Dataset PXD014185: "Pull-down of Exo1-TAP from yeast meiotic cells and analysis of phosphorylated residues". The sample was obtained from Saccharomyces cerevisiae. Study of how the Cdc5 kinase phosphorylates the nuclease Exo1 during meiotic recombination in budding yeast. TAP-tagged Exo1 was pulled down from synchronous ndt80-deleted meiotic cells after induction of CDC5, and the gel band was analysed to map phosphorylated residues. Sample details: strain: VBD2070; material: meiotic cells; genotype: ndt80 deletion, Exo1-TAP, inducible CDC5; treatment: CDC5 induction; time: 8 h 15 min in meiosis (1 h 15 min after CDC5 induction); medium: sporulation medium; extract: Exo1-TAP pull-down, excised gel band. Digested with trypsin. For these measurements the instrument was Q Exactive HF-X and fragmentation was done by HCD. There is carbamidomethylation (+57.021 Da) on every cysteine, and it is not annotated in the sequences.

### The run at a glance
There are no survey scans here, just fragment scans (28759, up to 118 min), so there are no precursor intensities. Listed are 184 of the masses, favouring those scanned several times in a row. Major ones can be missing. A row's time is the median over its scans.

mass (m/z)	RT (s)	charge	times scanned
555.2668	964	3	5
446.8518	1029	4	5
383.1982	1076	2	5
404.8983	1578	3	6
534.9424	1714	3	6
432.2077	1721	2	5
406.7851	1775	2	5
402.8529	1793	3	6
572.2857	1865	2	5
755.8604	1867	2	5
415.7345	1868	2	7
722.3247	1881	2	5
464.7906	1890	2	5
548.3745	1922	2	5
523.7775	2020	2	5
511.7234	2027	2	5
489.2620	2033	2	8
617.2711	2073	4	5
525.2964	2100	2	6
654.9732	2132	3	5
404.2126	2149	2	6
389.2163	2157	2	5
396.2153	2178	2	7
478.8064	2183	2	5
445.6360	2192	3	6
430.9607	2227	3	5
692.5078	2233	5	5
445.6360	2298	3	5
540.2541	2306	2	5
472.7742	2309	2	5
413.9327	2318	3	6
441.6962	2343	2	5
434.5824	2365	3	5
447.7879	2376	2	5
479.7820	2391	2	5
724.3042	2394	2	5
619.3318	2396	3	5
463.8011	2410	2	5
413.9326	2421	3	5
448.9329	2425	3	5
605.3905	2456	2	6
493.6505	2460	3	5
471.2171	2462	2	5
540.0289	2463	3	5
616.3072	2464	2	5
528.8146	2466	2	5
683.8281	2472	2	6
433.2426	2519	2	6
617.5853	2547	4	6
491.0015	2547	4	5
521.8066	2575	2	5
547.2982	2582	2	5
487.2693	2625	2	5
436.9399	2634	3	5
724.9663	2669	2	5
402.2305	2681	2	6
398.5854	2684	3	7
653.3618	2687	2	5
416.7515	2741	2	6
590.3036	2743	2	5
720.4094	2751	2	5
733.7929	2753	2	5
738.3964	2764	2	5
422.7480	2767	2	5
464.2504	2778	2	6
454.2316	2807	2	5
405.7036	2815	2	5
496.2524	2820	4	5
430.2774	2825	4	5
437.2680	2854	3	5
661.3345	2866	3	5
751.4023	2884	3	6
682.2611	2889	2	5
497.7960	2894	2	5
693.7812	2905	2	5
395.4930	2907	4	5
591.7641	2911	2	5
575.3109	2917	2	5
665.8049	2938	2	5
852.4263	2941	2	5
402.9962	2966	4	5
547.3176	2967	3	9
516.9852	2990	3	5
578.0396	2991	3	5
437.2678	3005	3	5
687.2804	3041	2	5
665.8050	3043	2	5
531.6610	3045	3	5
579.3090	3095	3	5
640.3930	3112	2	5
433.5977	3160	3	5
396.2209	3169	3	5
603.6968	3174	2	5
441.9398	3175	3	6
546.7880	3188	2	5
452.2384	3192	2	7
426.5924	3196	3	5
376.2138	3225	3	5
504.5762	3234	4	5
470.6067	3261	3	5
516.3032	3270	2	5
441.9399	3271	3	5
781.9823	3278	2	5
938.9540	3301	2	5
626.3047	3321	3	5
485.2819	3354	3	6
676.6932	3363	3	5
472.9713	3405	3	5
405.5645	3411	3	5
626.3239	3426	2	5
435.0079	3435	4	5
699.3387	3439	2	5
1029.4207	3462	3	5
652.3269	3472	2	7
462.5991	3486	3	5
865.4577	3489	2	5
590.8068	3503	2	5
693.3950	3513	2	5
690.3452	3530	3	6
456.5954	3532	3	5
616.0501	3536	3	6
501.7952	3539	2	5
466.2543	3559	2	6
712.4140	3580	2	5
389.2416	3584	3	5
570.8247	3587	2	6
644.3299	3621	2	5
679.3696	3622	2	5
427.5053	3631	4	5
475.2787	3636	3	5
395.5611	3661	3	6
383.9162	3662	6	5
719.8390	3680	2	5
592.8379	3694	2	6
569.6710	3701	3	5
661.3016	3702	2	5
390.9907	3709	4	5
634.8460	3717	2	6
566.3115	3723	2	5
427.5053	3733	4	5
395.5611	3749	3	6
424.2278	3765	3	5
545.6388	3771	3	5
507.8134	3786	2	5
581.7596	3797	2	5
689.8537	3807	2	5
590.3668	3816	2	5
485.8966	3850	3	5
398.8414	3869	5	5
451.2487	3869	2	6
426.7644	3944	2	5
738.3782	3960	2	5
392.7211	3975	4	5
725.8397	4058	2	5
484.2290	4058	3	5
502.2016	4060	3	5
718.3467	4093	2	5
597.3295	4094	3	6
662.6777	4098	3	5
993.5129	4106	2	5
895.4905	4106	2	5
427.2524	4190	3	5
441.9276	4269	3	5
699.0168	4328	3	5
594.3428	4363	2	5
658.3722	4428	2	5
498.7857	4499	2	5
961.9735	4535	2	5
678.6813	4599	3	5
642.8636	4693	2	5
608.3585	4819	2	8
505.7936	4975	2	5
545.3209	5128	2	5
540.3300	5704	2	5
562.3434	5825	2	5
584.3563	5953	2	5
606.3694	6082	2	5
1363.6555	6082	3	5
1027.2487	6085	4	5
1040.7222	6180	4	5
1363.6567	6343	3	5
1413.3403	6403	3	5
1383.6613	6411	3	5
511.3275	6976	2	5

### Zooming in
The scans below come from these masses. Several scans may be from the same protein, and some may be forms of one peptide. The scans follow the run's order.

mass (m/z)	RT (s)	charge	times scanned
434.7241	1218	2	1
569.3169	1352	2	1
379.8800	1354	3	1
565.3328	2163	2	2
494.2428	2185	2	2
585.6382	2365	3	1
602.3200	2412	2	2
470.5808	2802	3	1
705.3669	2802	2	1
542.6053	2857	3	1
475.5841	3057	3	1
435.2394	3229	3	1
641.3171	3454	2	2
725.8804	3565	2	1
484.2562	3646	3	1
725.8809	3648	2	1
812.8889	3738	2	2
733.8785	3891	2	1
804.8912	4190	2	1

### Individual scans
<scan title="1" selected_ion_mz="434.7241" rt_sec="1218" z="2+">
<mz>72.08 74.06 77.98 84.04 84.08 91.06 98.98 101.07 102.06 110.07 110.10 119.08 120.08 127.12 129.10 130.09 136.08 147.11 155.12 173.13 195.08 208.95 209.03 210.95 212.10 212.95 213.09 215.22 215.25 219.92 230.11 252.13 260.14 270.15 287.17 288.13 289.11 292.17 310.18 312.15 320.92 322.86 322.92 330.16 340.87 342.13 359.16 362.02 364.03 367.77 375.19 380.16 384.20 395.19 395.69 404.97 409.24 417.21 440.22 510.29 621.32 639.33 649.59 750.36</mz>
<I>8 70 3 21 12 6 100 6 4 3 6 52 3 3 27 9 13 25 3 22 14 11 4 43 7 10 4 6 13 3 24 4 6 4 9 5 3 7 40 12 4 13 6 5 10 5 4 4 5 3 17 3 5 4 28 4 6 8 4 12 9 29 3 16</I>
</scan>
Proposed sequence: TQETVYK (confident, 99%)
Protein: MutS protein homolog 5 (MSH5, Q12175)
Peak labels: 72.08 = Imm-V, 74.06 = a1, 84.04 = Imm-E-18, 84.08 = Imm-K-17, 101.07 = Imm-Q, 102.06 = Imm-E, 129.10 = y1-18, 130.09 = y1-17, 136.08 = Imm-Y, 147.11 = y1, 212.10 = b2-18, 213.09 = b2-17, 230.11 = b2, 292.17 = y2-18, 310.18 = y2, 312.15 = internal ETV-18, 330.16 = internal ETV, 342.13 = b3-17, 359.16 = b3, 375.19 = y6-18(2+), 384.20 = y6(2+), 409.24 = y3, 510.29 = y4, 621.32 = y5-18, 639.33 = y5, 750.36 = y6-17

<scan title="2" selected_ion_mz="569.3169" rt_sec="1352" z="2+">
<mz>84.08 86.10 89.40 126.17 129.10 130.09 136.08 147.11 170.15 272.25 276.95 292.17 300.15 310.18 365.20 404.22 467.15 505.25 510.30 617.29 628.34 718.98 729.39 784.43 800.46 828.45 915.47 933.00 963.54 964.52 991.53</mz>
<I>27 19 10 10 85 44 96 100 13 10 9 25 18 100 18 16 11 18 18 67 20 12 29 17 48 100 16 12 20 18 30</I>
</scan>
Against scan 1, the neutral mass is about 269.19 Da heavier. Shared peaks include that scan's y1, y2 and y4. Shifted by that mass: scan 1's b3 to 628.34 (b5 here).
Proposed sequence: IRTQETVYK (probable, 95%)
Protein: MutS protein homolog 5 (MSH5, Q12175)
Peak labels: 84.08 = Imm-K-17, 86.10 = Imm-L/I, 129.10 = y1-18, 130.09 = y1-17, 136.08 = Imm-Y, 147.11 = y1, 292.17 = y2-18, 310.18 = y2, 365.20 = b6(2+), 510.30 = y4, 628.34 = b5, 729.39 = b6, 800.46 = a7, 828.45 = b7, 991.53 = b8

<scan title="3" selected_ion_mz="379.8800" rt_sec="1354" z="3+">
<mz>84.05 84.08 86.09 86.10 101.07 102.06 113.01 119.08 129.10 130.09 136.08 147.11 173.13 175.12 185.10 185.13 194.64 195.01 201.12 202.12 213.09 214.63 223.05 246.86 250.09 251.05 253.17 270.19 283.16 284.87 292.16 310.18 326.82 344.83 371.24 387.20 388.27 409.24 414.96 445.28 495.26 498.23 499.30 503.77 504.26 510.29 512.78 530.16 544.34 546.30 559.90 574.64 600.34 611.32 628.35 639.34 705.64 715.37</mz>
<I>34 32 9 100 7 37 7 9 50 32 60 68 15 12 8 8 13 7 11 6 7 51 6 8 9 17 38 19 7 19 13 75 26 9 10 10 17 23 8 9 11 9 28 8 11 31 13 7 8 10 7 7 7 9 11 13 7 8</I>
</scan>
The same neutral mass as scan 2, at another charge and at about the same time. Recurring here: scan 2's b5, y1, y2 and y4.
Proposed sequence: IRTQETVYK (confident, 99%)
Protein: MutS protein homolog 5 (MSH5, Q12175)
Peak labels: 84.05 = Imm-E-18, 84.08 = Imm-K-17, 86.10 = Imm-L/I, 101.07 = Imm-Q, 102.06 = Imm-E, 129.10 = y1-18, 130.09 = y1-17, 136.08 = Imm-Y, 147.11 = y1, 173.13 = internal TV-28, 201.12 = internal TV, 253.17 = b2-17, 270.19 = b2, 292.16 = y2-18, 310.18 = y2, 371.24 = b3, 409.24 = y3, 499.30 = b4, 503.77 = y8-18(2+), 504.26 = y8-17(2+), 510.29 = y4, 512.78 = y8(2+), 611.32 = b5-17, 628.35 = b5, 639.34 = y5

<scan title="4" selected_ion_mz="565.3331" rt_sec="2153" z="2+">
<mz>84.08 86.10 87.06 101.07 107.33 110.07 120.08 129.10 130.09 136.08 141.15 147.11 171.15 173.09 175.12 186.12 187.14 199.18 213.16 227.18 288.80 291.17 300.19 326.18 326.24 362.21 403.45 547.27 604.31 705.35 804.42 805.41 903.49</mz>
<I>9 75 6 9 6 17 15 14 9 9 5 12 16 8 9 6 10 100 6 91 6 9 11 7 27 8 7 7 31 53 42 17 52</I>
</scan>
Proposed sequence: IIVVTGANASGK (confident, 99%)
Protein: MutS protein homolog 5 (MSH5, Q12175)
Peak labels: 84.08 = Imm-K-17, 86.10 = Imm-L/I, 87.06 = Imm-N, 129.10 = y1-18, 130.09 = y1-17, 147.11 = y1, 186.12 = y2-18, 199.18 = a2, 213.16 = internal IV, 227.18 = b2, 291.17 = y3, 300.19 = internal VVT, 326.24 = b3, 362.21 = y4, 604.31 = y7, 705.35 = y8, 804.42 = y9, 903.49 = y10

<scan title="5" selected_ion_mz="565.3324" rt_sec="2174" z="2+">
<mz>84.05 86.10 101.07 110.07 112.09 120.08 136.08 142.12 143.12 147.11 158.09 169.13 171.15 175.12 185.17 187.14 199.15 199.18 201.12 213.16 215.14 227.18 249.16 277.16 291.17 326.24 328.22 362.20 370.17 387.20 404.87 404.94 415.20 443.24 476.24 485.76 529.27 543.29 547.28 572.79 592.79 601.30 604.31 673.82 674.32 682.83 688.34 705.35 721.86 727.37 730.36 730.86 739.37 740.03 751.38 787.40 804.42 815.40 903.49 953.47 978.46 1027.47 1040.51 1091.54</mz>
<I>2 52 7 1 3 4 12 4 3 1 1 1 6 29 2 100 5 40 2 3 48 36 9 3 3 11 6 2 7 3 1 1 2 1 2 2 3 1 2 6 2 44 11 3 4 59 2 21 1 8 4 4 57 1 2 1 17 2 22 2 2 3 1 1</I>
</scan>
The same precursor as scan 4 and at about the same time. The peaks in common include that scan's b3, y1, y3, y4, y7, y8, y9 and y10.
Proposed sequence: IIVVTGANASGK (confident, 99%)
Protein: MutS protein homolog 5 (MSH5, Q12175)
Peak labels: 86.10 = Imm-L/I, 147.11 = y1, 199.18 = a2, 227.18 = b2, 291.17 = y3, 326.24 = b3, 362.20 = y4, 443.24 = y10-18(2+), 476.24 = y5, 529.27 = y6-18, 547.28 = y6, 604.31 = y7, 705.35 = y8, 787.40 = y9-17, 804.42 = y9, 903.49 = y10

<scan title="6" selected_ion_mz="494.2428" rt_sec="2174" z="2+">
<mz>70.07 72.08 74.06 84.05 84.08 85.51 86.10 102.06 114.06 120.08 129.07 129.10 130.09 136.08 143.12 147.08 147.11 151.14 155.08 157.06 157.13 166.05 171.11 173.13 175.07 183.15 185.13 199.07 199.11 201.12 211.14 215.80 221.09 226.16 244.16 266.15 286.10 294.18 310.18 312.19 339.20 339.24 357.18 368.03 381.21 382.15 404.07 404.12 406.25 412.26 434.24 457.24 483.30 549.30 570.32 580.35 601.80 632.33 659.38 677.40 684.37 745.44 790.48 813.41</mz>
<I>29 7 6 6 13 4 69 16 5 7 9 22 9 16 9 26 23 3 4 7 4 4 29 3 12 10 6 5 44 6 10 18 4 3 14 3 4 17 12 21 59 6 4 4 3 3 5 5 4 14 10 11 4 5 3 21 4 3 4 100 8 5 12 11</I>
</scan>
Proposed sequence: SSENIYFK (confident, 99%)
Protein: MutS protein homolog 5 (MSH5, Q12175)
Peak labels: 84.05 = Imm-E-18, 84.08 = Imm-K-17, 86.10 = Imm-L/I, 102.06 = Imm-E, 120.08 = Imm-F, 129.10 = y1-18, 130.09 = y1-17, 136.08 = Imm-Y, 147.08 = a2, 147.11 = y1, 157.06 = b2-18, 175.07 = b2, 286.10 = b3-18, 294.18 = y2, 357.18 = internal ENI, 457.24 = y3, 684.37 = y5, 813.41 = y6

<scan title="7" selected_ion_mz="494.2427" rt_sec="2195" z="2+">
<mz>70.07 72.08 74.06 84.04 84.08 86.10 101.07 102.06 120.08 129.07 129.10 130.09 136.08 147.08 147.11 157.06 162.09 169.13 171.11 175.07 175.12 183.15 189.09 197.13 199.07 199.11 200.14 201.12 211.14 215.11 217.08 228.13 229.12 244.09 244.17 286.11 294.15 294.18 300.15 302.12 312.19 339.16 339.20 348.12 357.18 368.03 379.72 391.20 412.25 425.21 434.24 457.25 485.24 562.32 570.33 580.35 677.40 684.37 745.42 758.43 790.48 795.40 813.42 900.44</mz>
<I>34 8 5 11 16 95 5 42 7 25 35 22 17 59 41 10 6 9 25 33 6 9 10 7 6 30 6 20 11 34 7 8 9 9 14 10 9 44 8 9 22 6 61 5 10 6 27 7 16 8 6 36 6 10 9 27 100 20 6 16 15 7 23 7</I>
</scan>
Same precursor as scan 6 and at about the same time. Shared peaks include scan 6's b2, y1, y2, y3, y5 and y6.
Proposed sequence: SSENIYFK (confident, 99%)
Protein: MutS protein homolog 5 (MSH5, Q12175)
Peak labels: 84.04 = Imm-E-18, 84.08 = Imm-K-17, 86.10 = Imm-L/I, 102.06 = Imm-E, 120.08 = Imm-F, 129.10 = y1-18, 130.09 = y1-17, 136.08 = Imm-Y, 147.08 = a2, 147.11 = y1, 157.06 = b2-18, 175.07 = b2, 286.11 = b3-18, 294.18 = y2, 339.16 = internal ENI-18, 357.18 = internal ENI, 391.20 = internal NIY, 457.25 = y3, 485.24 = precursor-18(2+), 570.33 = y4, 684.37 = y5, 795.40 = y6-18, 813.42 = y6, 900.44 = y7

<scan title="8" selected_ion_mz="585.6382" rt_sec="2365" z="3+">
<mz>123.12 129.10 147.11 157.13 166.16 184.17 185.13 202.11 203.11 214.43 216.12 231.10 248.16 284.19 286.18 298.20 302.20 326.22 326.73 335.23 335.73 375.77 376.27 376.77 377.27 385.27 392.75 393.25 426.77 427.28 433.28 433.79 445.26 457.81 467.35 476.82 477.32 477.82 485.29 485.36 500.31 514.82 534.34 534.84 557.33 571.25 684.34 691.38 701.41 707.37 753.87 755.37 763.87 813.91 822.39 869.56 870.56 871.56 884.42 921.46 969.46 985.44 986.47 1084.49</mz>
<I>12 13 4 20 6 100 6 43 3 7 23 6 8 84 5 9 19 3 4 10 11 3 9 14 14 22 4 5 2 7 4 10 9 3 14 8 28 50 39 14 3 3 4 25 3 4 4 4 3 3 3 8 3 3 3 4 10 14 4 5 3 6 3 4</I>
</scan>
Proposed sequence: KVETVIDFDTSRDTK with an M+1 precursor (probable, 85%)
Protein: MutS protein homolog 5 (MSH5, Q12175)
Peak labels: 129.10 = y1-18, 147.11 = y1, 248.16 = y2, 557.33 = b5, 707.37 = y6, 753.87 = b13(2+), 763.87 = y13(2+), 822.39 = y7, 969.46 = y8, 1084.49 = y9

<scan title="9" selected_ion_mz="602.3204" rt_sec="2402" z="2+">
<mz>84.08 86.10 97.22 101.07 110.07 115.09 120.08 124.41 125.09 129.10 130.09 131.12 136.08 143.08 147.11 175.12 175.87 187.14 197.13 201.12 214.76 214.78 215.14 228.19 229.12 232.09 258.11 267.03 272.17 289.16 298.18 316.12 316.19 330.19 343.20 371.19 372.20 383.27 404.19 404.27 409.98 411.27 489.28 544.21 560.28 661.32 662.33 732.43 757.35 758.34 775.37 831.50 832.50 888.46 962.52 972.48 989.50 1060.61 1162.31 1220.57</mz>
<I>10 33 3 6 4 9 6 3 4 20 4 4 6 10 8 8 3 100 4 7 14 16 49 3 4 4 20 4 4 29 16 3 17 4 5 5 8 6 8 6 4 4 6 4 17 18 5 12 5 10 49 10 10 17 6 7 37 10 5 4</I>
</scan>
Proposed sequence: TLTINTGVDNR (confident, 99%)
Protein: MutS protein homolog 5 (MSH5, Q12175)
Peak labels: 86.10 = Imm-L/I, 175.12 = y1, 187.14 = a2, 197.13 = b2-18, 215.14 = b2, 289.16 = y2, 298.18 = b3-18, 316.19 = b3, 404.19 = y3, 560.28 = y5, 757.35 = y7-18, 758.34 = y7-17, 775.37 = y7, 888.46 = y8, 972.48 = y9-17, 989.50 = y9

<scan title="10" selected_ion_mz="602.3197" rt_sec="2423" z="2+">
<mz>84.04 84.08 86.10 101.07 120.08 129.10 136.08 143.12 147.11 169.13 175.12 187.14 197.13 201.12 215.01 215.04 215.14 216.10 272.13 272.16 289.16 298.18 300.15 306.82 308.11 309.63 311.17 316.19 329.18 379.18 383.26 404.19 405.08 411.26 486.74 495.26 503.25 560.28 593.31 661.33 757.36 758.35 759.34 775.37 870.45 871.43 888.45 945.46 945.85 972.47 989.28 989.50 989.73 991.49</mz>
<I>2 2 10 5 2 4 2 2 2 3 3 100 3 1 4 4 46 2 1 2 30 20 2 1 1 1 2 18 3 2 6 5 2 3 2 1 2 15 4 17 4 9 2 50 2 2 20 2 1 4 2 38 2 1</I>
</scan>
Same precursor as scan 9 and at about the same time. The peaks in common include scan 9's b3, y1, y2, y3, y5, y7, y8 and y9.
Proposed sequence: TLTINTGVDNR (confident, 99%)
Protein: MutS protein homolog 5 (MSH5, Q12175)
Peak labels: 86.10 = Imm-L/I, 175.12 = y1, 187.14 = a2, 197.13 = b2-18, 215.14 = b2, 216.10 = internal NT, 272.13 = y2-17, 289.16 = y2, 298.18 = b3-18, 311.17 = internal TIN-18, 316.19 = b3, 329.18 = internal TIN, 379.18 = y7-18(2+), 404.19 = y3, 411.26 = b4-18, 486.74 = y9-17(2+), 503.25 = y4, 560.28 = y5, 593.31 = precursor-18(2+), 661.33 = y6, 757.36 = y7-18, 758.35 = y7-17, 775.37 = y7, 870.45 = y8-18, 871.43 = y8-17, 888.45 = y8, 972.47 = y9-17, 989.50 = y9

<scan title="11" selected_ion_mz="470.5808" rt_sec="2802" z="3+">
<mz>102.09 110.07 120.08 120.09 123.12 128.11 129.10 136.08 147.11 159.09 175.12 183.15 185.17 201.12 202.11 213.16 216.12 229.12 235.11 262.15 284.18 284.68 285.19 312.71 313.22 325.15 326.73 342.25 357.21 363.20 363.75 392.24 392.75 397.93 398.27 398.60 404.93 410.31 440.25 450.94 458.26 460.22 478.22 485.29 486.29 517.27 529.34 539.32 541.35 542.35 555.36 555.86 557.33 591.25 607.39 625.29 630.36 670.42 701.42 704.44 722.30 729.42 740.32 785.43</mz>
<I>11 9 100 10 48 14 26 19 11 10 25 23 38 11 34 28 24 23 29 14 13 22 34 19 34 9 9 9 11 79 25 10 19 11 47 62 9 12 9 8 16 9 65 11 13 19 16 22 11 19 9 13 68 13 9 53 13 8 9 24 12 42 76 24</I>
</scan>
Proposed sequence: KVETVIDFDTSR (confident, 99%)
Protein: MutS protein homolog 5 (MSH5, Q12175)
Peak labels: 120.08 = Imm-F, 175.12 = y1, 262.15 = y2, 357.21 = b3, 363.20 = y3, 440.25 = b4-18, 458.26 = b4, 460.22 = y4-18, 478.22 = y4, 529.34 = a5, 539.32 = b5-18, 557.33 = b5, 625.29 = y5, 670.42 = b6, 740.32 = y6, 785.43 = b7

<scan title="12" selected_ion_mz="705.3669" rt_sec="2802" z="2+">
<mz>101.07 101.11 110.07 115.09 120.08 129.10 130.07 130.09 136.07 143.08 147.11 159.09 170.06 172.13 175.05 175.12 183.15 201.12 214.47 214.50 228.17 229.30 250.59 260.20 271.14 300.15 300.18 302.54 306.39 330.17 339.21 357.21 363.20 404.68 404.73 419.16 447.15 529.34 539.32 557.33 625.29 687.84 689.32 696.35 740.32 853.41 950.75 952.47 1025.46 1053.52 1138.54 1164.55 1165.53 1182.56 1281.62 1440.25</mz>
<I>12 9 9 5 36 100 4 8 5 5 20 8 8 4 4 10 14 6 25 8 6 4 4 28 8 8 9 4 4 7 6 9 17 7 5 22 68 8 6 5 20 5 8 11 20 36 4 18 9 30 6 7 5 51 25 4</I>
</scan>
The same neutral mass as scan 11, at another charge and at about the same time. The peaks in common include scan 11's b3, b5, y1, y3, y5 and y6.
Proposed sequence: KVETVIDFDTSR (confident, 99%)
Protein: MutS protein homolog 5 (MSH5, Q12175)
Peak labels: 101.11 = a1, 120.08 = Imm-F, 175.12 = y1, 201.12 = internal TV, 228.17 = b2, 330.17 = internal VET, 339.21 = b3-18, 357.21 = b3, 363.20 = y3, 529.34 = a5, 539.32 = b5-18, 557.33 = b5, 625.29 = y5, 696.35 = precursor-18(2+), 740.32 = y6, 853.41 = y7, 952.47 = y8, 1053.52 = y9, 1164.55 = y10-18, 1165.53 = y10-17, 1182.56 = y10, 1281.62 = y11

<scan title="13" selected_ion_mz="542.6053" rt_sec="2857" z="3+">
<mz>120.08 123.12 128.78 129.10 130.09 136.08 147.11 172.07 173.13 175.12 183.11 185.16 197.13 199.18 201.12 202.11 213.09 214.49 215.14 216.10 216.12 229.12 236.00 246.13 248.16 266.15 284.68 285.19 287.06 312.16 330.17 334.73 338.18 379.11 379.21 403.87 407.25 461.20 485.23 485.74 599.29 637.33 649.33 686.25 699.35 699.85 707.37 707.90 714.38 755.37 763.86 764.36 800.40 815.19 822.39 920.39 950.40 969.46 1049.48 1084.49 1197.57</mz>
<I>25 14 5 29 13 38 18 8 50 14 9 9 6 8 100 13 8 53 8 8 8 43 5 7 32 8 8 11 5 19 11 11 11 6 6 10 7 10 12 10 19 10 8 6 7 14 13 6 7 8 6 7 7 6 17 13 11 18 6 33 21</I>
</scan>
Proposed sequence: VETVIDFDTSRDTK (confident, 99%)
Protein: MutS protein homolog 5 (MSH5, Q12175)
Peak labels: 120.08 = Imm-F, 129.10 = y1-18, 130.09 = y1-17, 147.11 = y1, 201.12 = a2, 229.12 = b2, 248.16 = y2, 312.16 = b3-18, 330.17 = b3, 485.23 = y8(2+), 599.29 = y10(2+), 699.35 = y12(2+), 707.37 = y6, 763.86 = y13(2+), 764.36 = y13(2+) isotope, 822.39 = y7, 969.46 = y8, 1084.49 = y9, 1197.57 = y10

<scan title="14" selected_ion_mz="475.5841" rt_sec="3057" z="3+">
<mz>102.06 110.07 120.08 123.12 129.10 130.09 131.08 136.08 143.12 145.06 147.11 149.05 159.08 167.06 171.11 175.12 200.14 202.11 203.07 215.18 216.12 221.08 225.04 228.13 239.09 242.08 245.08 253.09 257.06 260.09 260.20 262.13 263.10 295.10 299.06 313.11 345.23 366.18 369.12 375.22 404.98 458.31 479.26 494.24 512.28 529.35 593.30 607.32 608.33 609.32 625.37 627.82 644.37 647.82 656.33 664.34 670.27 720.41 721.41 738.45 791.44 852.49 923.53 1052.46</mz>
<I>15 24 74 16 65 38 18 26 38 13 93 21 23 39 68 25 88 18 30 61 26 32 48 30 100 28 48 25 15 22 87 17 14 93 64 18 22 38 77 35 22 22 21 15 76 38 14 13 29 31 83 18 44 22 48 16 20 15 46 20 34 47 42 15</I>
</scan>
Proposed sequence: LGSDEANILHDIK (confident, 99%)
Protein: MutS protein homolog 5 (MSH5, Q12175)
Peak labels: 102.06 = Imm-E, 110.07 = Imm-H, 129.10 = y1-18, 130.09 = y1-17, 143.12 = a2, 147.11 = y1, 171.11 = b2, 242.08 = internal GSD-18, 260.09 = internal GSD, 260.20 = y2, 366.18 = internal LHD, 375.22 = y3, 479.26 = internal ILHD, 512.28 = y4, 625.37 = y5, 627.82 = y11(2+), 656.33 = y12(2+), 670.27 = b7-17, 738.45 = y6, 852.49 = y7, 923.53 = y8

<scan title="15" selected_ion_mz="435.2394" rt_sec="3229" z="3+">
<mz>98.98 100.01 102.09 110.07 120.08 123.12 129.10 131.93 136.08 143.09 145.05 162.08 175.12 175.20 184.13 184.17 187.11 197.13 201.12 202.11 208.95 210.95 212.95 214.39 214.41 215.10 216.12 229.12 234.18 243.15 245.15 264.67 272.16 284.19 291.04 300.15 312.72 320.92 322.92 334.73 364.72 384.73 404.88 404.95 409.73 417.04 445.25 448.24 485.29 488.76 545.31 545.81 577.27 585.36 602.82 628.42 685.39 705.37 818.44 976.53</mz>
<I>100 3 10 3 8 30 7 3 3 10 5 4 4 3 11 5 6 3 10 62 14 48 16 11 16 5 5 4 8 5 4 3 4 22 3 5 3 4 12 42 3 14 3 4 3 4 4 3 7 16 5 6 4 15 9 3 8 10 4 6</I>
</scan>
Proposed sequence: VDISALKECLR (probable, 90%)
Protein: MutS protein homolog 5 (MSH5, Q12175)
Peak labels: 175.12 = y1, 187.11 = a2, 215.10 = b2, 409.73 = y6(2+), 445.25 = y7(2+), 448.24 = y3, 488.76 = y8(2+), 545.31 = y9(2+), 545.81 = y9(2+) isotope, 577.27 = y4, 602.82 = y10(2+), 705.37 = y5, 818.44 = y6, 976.53 = y8

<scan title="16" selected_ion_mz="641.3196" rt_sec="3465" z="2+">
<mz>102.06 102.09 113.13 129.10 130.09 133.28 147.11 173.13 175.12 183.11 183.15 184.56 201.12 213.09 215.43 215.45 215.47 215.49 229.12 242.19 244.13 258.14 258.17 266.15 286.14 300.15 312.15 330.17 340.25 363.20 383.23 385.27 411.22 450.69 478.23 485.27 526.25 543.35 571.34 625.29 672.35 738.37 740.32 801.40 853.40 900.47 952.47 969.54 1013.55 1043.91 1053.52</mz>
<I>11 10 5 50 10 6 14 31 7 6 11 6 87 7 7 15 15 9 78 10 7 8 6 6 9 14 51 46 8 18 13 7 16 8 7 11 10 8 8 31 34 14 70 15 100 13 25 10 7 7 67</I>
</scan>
Relative to scan 12, this peptide measures about 128.09 Da lighter. The peaks in common include scan 12's y1, y3, y5, y6, y7, y8 and y9. Shifted by that mass: that scan's b3 to 229.12 (b2 here).
Proposed sequence: VETVIDFDTSR (confident, 99%)
Protein: MutS protein homolog 5 (MSH5, Q12175)
Peak labels: 102.06 = Imm-E, 175.12 = y1, 201.12 = a2, 229.12 = b2, 312.15 = b3-18, 330.17 = b3, 363.20 = y3, 411.22 = b4-18, 478.23 = y4, 625.29 = y5, 740.32 = y6, 853.40 = y7, 952.47 = y8, 1053.52 = y9

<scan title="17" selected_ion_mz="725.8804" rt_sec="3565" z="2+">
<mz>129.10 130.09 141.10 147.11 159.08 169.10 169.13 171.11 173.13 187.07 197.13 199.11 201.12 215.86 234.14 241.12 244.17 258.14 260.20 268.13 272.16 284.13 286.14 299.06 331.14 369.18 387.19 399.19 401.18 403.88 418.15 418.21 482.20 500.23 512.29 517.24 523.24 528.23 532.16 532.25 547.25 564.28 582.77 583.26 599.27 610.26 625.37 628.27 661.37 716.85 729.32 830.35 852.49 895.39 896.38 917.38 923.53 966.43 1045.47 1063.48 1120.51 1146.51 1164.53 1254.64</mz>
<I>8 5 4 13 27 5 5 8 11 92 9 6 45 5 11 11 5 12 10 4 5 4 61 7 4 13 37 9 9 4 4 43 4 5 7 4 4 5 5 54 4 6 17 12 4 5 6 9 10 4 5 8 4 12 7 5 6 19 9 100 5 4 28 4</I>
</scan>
Proposed sequence: [Delta:H(2)C(2)]-LGSDEANILHDIK (unlikely, 35%)
Protein: MutS protein homolog 5 (MSH5, Q12175), if the peptide is right
Peak labels: 129.10 = y1-18, 130.09 = y1-17, 147.11 = y1, 169.13 = a2, 197.13 = b2, 260.20 = y2, 399.19 = b4, 512.29 = y4, 528.23 = b5, 599.27 = b6, 625.37 = y5, 852.49 = y7, 923.53 = y8, 1254.64 = y11

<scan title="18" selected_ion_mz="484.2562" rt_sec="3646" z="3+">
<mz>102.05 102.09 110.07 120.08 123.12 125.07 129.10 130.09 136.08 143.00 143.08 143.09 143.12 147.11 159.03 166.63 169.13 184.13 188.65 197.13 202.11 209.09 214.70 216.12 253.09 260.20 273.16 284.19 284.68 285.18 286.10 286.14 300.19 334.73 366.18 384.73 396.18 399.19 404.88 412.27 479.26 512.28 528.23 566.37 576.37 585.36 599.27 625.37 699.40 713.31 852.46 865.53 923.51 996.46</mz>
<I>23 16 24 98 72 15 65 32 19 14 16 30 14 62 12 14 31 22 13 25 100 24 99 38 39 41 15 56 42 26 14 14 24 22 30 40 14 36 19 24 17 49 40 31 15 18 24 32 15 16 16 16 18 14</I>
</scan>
Compared with scan 14, the neutral mass is about 26.02 Da heavier. Recurring here: scan 14's y1, y2, y4 and y5. Shifted by that mass: that scan's b2 to 197.13.
Proposed sequence: [Delta:H(2)C(2)]-LGSDEANILHDIK (probable, 90%)
Protein: MutS protein homolog 5 (MSH5, Q12175)
Peak labels: 102.05 = Imm-E, 110.07 = Imm-H, 129.10 = y1-18, 130.09 = y1-17, 147.11 = y1, 169.13 = a2, 197.13 = b2, 260.20 = y2, 366.18 = internal LHD, 399.19 = b4, 479.26 = internal ILHD, 512.28 = y4, 528.23 = b5, 599.27 = b6, 625.37 = y5, 713.31 = b7

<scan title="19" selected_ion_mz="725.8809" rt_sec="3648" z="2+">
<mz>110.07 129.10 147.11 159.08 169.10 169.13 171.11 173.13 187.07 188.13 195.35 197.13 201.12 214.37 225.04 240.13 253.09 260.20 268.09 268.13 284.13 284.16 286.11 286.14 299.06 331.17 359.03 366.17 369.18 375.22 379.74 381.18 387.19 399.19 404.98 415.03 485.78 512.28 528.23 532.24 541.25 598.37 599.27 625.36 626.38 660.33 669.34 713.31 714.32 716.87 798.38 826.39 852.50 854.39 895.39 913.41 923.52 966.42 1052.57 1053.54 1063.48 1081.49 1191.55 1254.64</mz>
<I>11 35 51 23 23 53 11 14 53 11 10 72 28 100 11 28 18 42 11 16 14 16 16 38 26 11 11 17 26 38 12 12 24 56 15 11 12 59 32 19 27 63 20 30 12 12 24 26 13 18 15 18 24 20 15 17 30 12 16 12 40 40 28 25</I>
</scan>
Same neutral mass as scan 18, in a different charge state and at about the same time. The peaks in common include scan 18's b4, b5, b6, b7, y1, y2, y4 and y5.
Proposed sequence: [Delta:H(2)C(2)]-LGSDEANILHDIK (likely, 75%)
Protein: MutS protein homolog 5 (MSH5, Q12175), if the peptide is right
Peak labels: 110.07 = Imm-H, 129.10 = y1-18, 147.11 = y1, 169.13 = a2, 197.13 = b2, 253.09 = internal HD, 260.20 = y2, 284.16 = b3, 375.22 = y3, 381.18 = b4-18, 399.19 = b4, 512.28 = y4, 528.23 = b5, 599.27 = b6, 625.36 = y5, 713.31 = b7, 716.87 = precursor-18(2+), 826.39 = b8, 852.50 = y7, 923.52 = y8, 1052.57 = y9, 1191.55 = b11, 1254.64 = y11

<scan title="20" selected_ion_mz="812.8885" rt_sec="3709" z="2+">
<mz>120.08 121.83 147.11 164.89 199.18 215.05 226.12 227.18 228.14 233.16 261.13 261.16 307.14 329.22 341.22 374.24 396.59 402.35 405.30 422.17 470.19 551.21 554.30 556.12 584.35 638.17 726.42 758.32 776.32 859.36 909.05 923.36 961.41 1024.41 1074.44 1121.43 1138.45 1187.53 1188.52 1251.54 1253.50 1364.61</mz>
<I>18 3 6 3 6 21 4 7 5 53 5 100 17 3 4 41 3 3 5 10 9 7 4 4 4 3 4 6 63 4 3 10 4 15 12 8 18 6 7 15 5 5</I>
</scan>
Proposed sequence: IFLLNTM[Oxidation]PQEDCK (confident, 99%)
Protein: MutS protein homolog 5 (MSH5, Q12175)
Peak labels: 120.08 = Imm-F, 147.11 = y1, 199.18 = internal LL-28, 226.12 = internal PQ, 227.18 = internal LL, 228.14 = internal LN, 233.16 = a2, 261.16 = b2, 307.14 = y2, 341.22 = internal LLN, 374.24 = b3, 422.17 = y3, 470.19 = internal PQED, 551.21 = y4, 584.35 = b5-17, 758.32 = y6-18, 776.32 = y6, 859.36 = y7-64, 923.36 = y7, 1024.41 = y8, 1121.43 = y9-17, 1138.45 = y9, 1187.53 = y10-64, 1251.54 = y10, 1364.61 = y11

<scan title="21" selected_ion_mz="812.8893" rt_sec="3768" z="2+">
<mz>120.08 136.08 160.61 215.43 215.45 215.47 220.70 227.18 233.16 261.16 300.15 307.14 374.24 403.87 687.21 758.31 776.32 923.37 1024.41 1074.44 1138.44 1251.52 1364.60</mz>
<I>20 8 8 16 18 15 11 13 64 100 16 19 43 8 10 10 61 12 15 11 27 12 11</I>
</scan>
The same precursor as scan 20. Shared peaks include that scan's b3, y2, y6, y7, y8, y9, y10 and y11.
Proposed sequence: IFLLNTM[Oxidation]PQEDCK (confident, 99%)
Protein: MutS protein homolog 5 (MSH5, Q12175)
Peak labels: 120.08 = Imm-F, 227.18 = internal LL, 233.16 = a2, 261.16 = b2, 307.14 = y2, 374.24 = b3, 758.31 = y6-18, 776.32 = y6, 923.37 = y7, 1024.41 = y8, 1138.44 = y9, 1251.52 = y10, 1364.60 = y11

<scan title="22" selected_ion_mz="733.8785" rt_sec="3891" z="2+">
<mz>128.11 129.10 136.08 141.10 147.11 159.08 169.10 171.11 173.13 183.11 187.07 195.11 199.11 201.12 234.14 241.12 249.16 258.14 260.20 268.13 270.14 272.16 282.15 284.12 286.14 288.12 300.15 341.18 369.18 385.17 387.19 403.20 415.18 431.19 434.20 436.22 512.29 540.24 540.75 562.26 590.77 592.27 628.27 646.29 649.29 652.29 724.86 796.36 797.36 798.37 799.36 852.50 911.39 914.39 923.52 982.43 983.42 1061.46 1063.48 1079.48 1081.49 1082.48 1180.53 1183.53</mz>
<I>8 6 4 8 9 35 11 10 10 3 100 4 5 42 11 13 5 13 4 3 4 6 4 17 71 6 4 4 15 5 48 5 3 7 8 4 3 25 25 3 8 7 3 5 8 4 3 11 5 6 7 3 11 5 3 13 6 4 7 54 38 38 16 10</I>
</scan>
Proposed sequence: not identified

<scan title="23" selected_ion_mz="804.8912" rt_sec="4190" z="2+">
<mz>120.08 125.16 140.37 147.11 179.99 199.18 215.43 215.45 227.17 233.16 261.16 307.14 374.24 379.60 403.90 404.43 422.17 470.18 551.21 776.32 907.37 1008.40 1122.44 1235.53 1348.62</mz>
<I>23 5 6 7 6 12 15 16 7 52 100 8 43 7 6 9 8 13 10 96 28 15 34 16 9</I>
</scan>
Against scan 20, this peptide measures about 15.99 Da lighter. The peaks in common include scan 20's b2, b3, y1, y2, y3, y4 and y6. Shifted by that mass: scan 20's y7 to 907.37, y8 to 1008.40, y9 to 1122.44, y10 to 1235.53, y11 to 1348.62.
Proposed sequence: IFLLNTMPQEDCK (confident, 99%)
Protein: MutS protein homolog 5 (MSH5, Q12175)
Peak labels: 120.08 = Imm-F, 147.11 = y1, 199.18 = internal LL-28, 227.17 = internal LL, 233.16 = a2, 261.16 = b2, 307.14 = y2, 374.24 = b3, 422.17 = y3, 470.18 = internal PQED, 551.21 = y4, 776.32 = y6, 907.37 = y7, 1008.40 = y8, 1122.44 = y9, 1235.53 = y10, 1348.62 = y11

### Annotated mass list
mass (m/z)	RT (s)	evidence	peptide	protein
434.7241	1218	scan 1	TQETVYK	MSH5
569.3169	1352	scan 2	IRTQETVYK	MSH5
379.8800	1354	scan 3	IRTQETVYK	MSH5
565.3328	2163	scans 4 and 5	IIVVTGANASGK	MSH5
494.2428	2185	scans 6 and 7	SSENIYFK	MSH5
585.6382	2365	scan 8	KVETVIDFDTSRDTK with an M+1 precursor	MSH5
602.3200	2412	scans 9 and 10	TLTINTGVDNR	MSH5
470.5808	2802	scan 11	KVETVIDFDTSR	MSH5
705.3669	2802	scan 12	KVETVIDFDTSR	MSH5
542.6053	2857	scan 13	VETVIDFDTSRDTK	MSH5
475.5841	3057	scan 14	LGSDEANILHDIK	MSH5
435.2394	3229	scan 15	VDISALKECLR	MSH5
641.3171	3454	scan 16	VETVIDFDTSR	MSH5
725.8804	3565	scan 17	[Delta:H(2)C(2)]-LGSDEANILHDIK (only a guess)	MSH5, if the peptide is right
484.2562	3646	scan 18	[Delta:H(2)C(2)]-LGSDEANILHDIK	MSH5
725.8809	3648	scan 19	[Delta:H(2)C(2)]-LGSDEANILHDIK (uncertain)	MSH5, if the peptide is right
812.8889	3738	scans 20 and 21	IFLLNTM[Oxidation]PQEDCK	MSH5
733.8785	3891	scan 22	unassigned	-
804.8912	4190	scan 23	IFLLNTMPQEDCK	MSH5

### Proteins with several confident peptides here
- Scans 1, 2, 3, 4, 5, 6, 7, 8, 9, 10, 11, 12, 13, 14, 15, 16, 18, 20, 21 and 23: 12 peptides of MutS protein homolog 5 (MSH5, Q12175). These scans cover residues 380-392, 395-431, 455-467, 512-519, 638-649 and 686-694 of its 901 residues. Scans 17 and 19 may belong here too.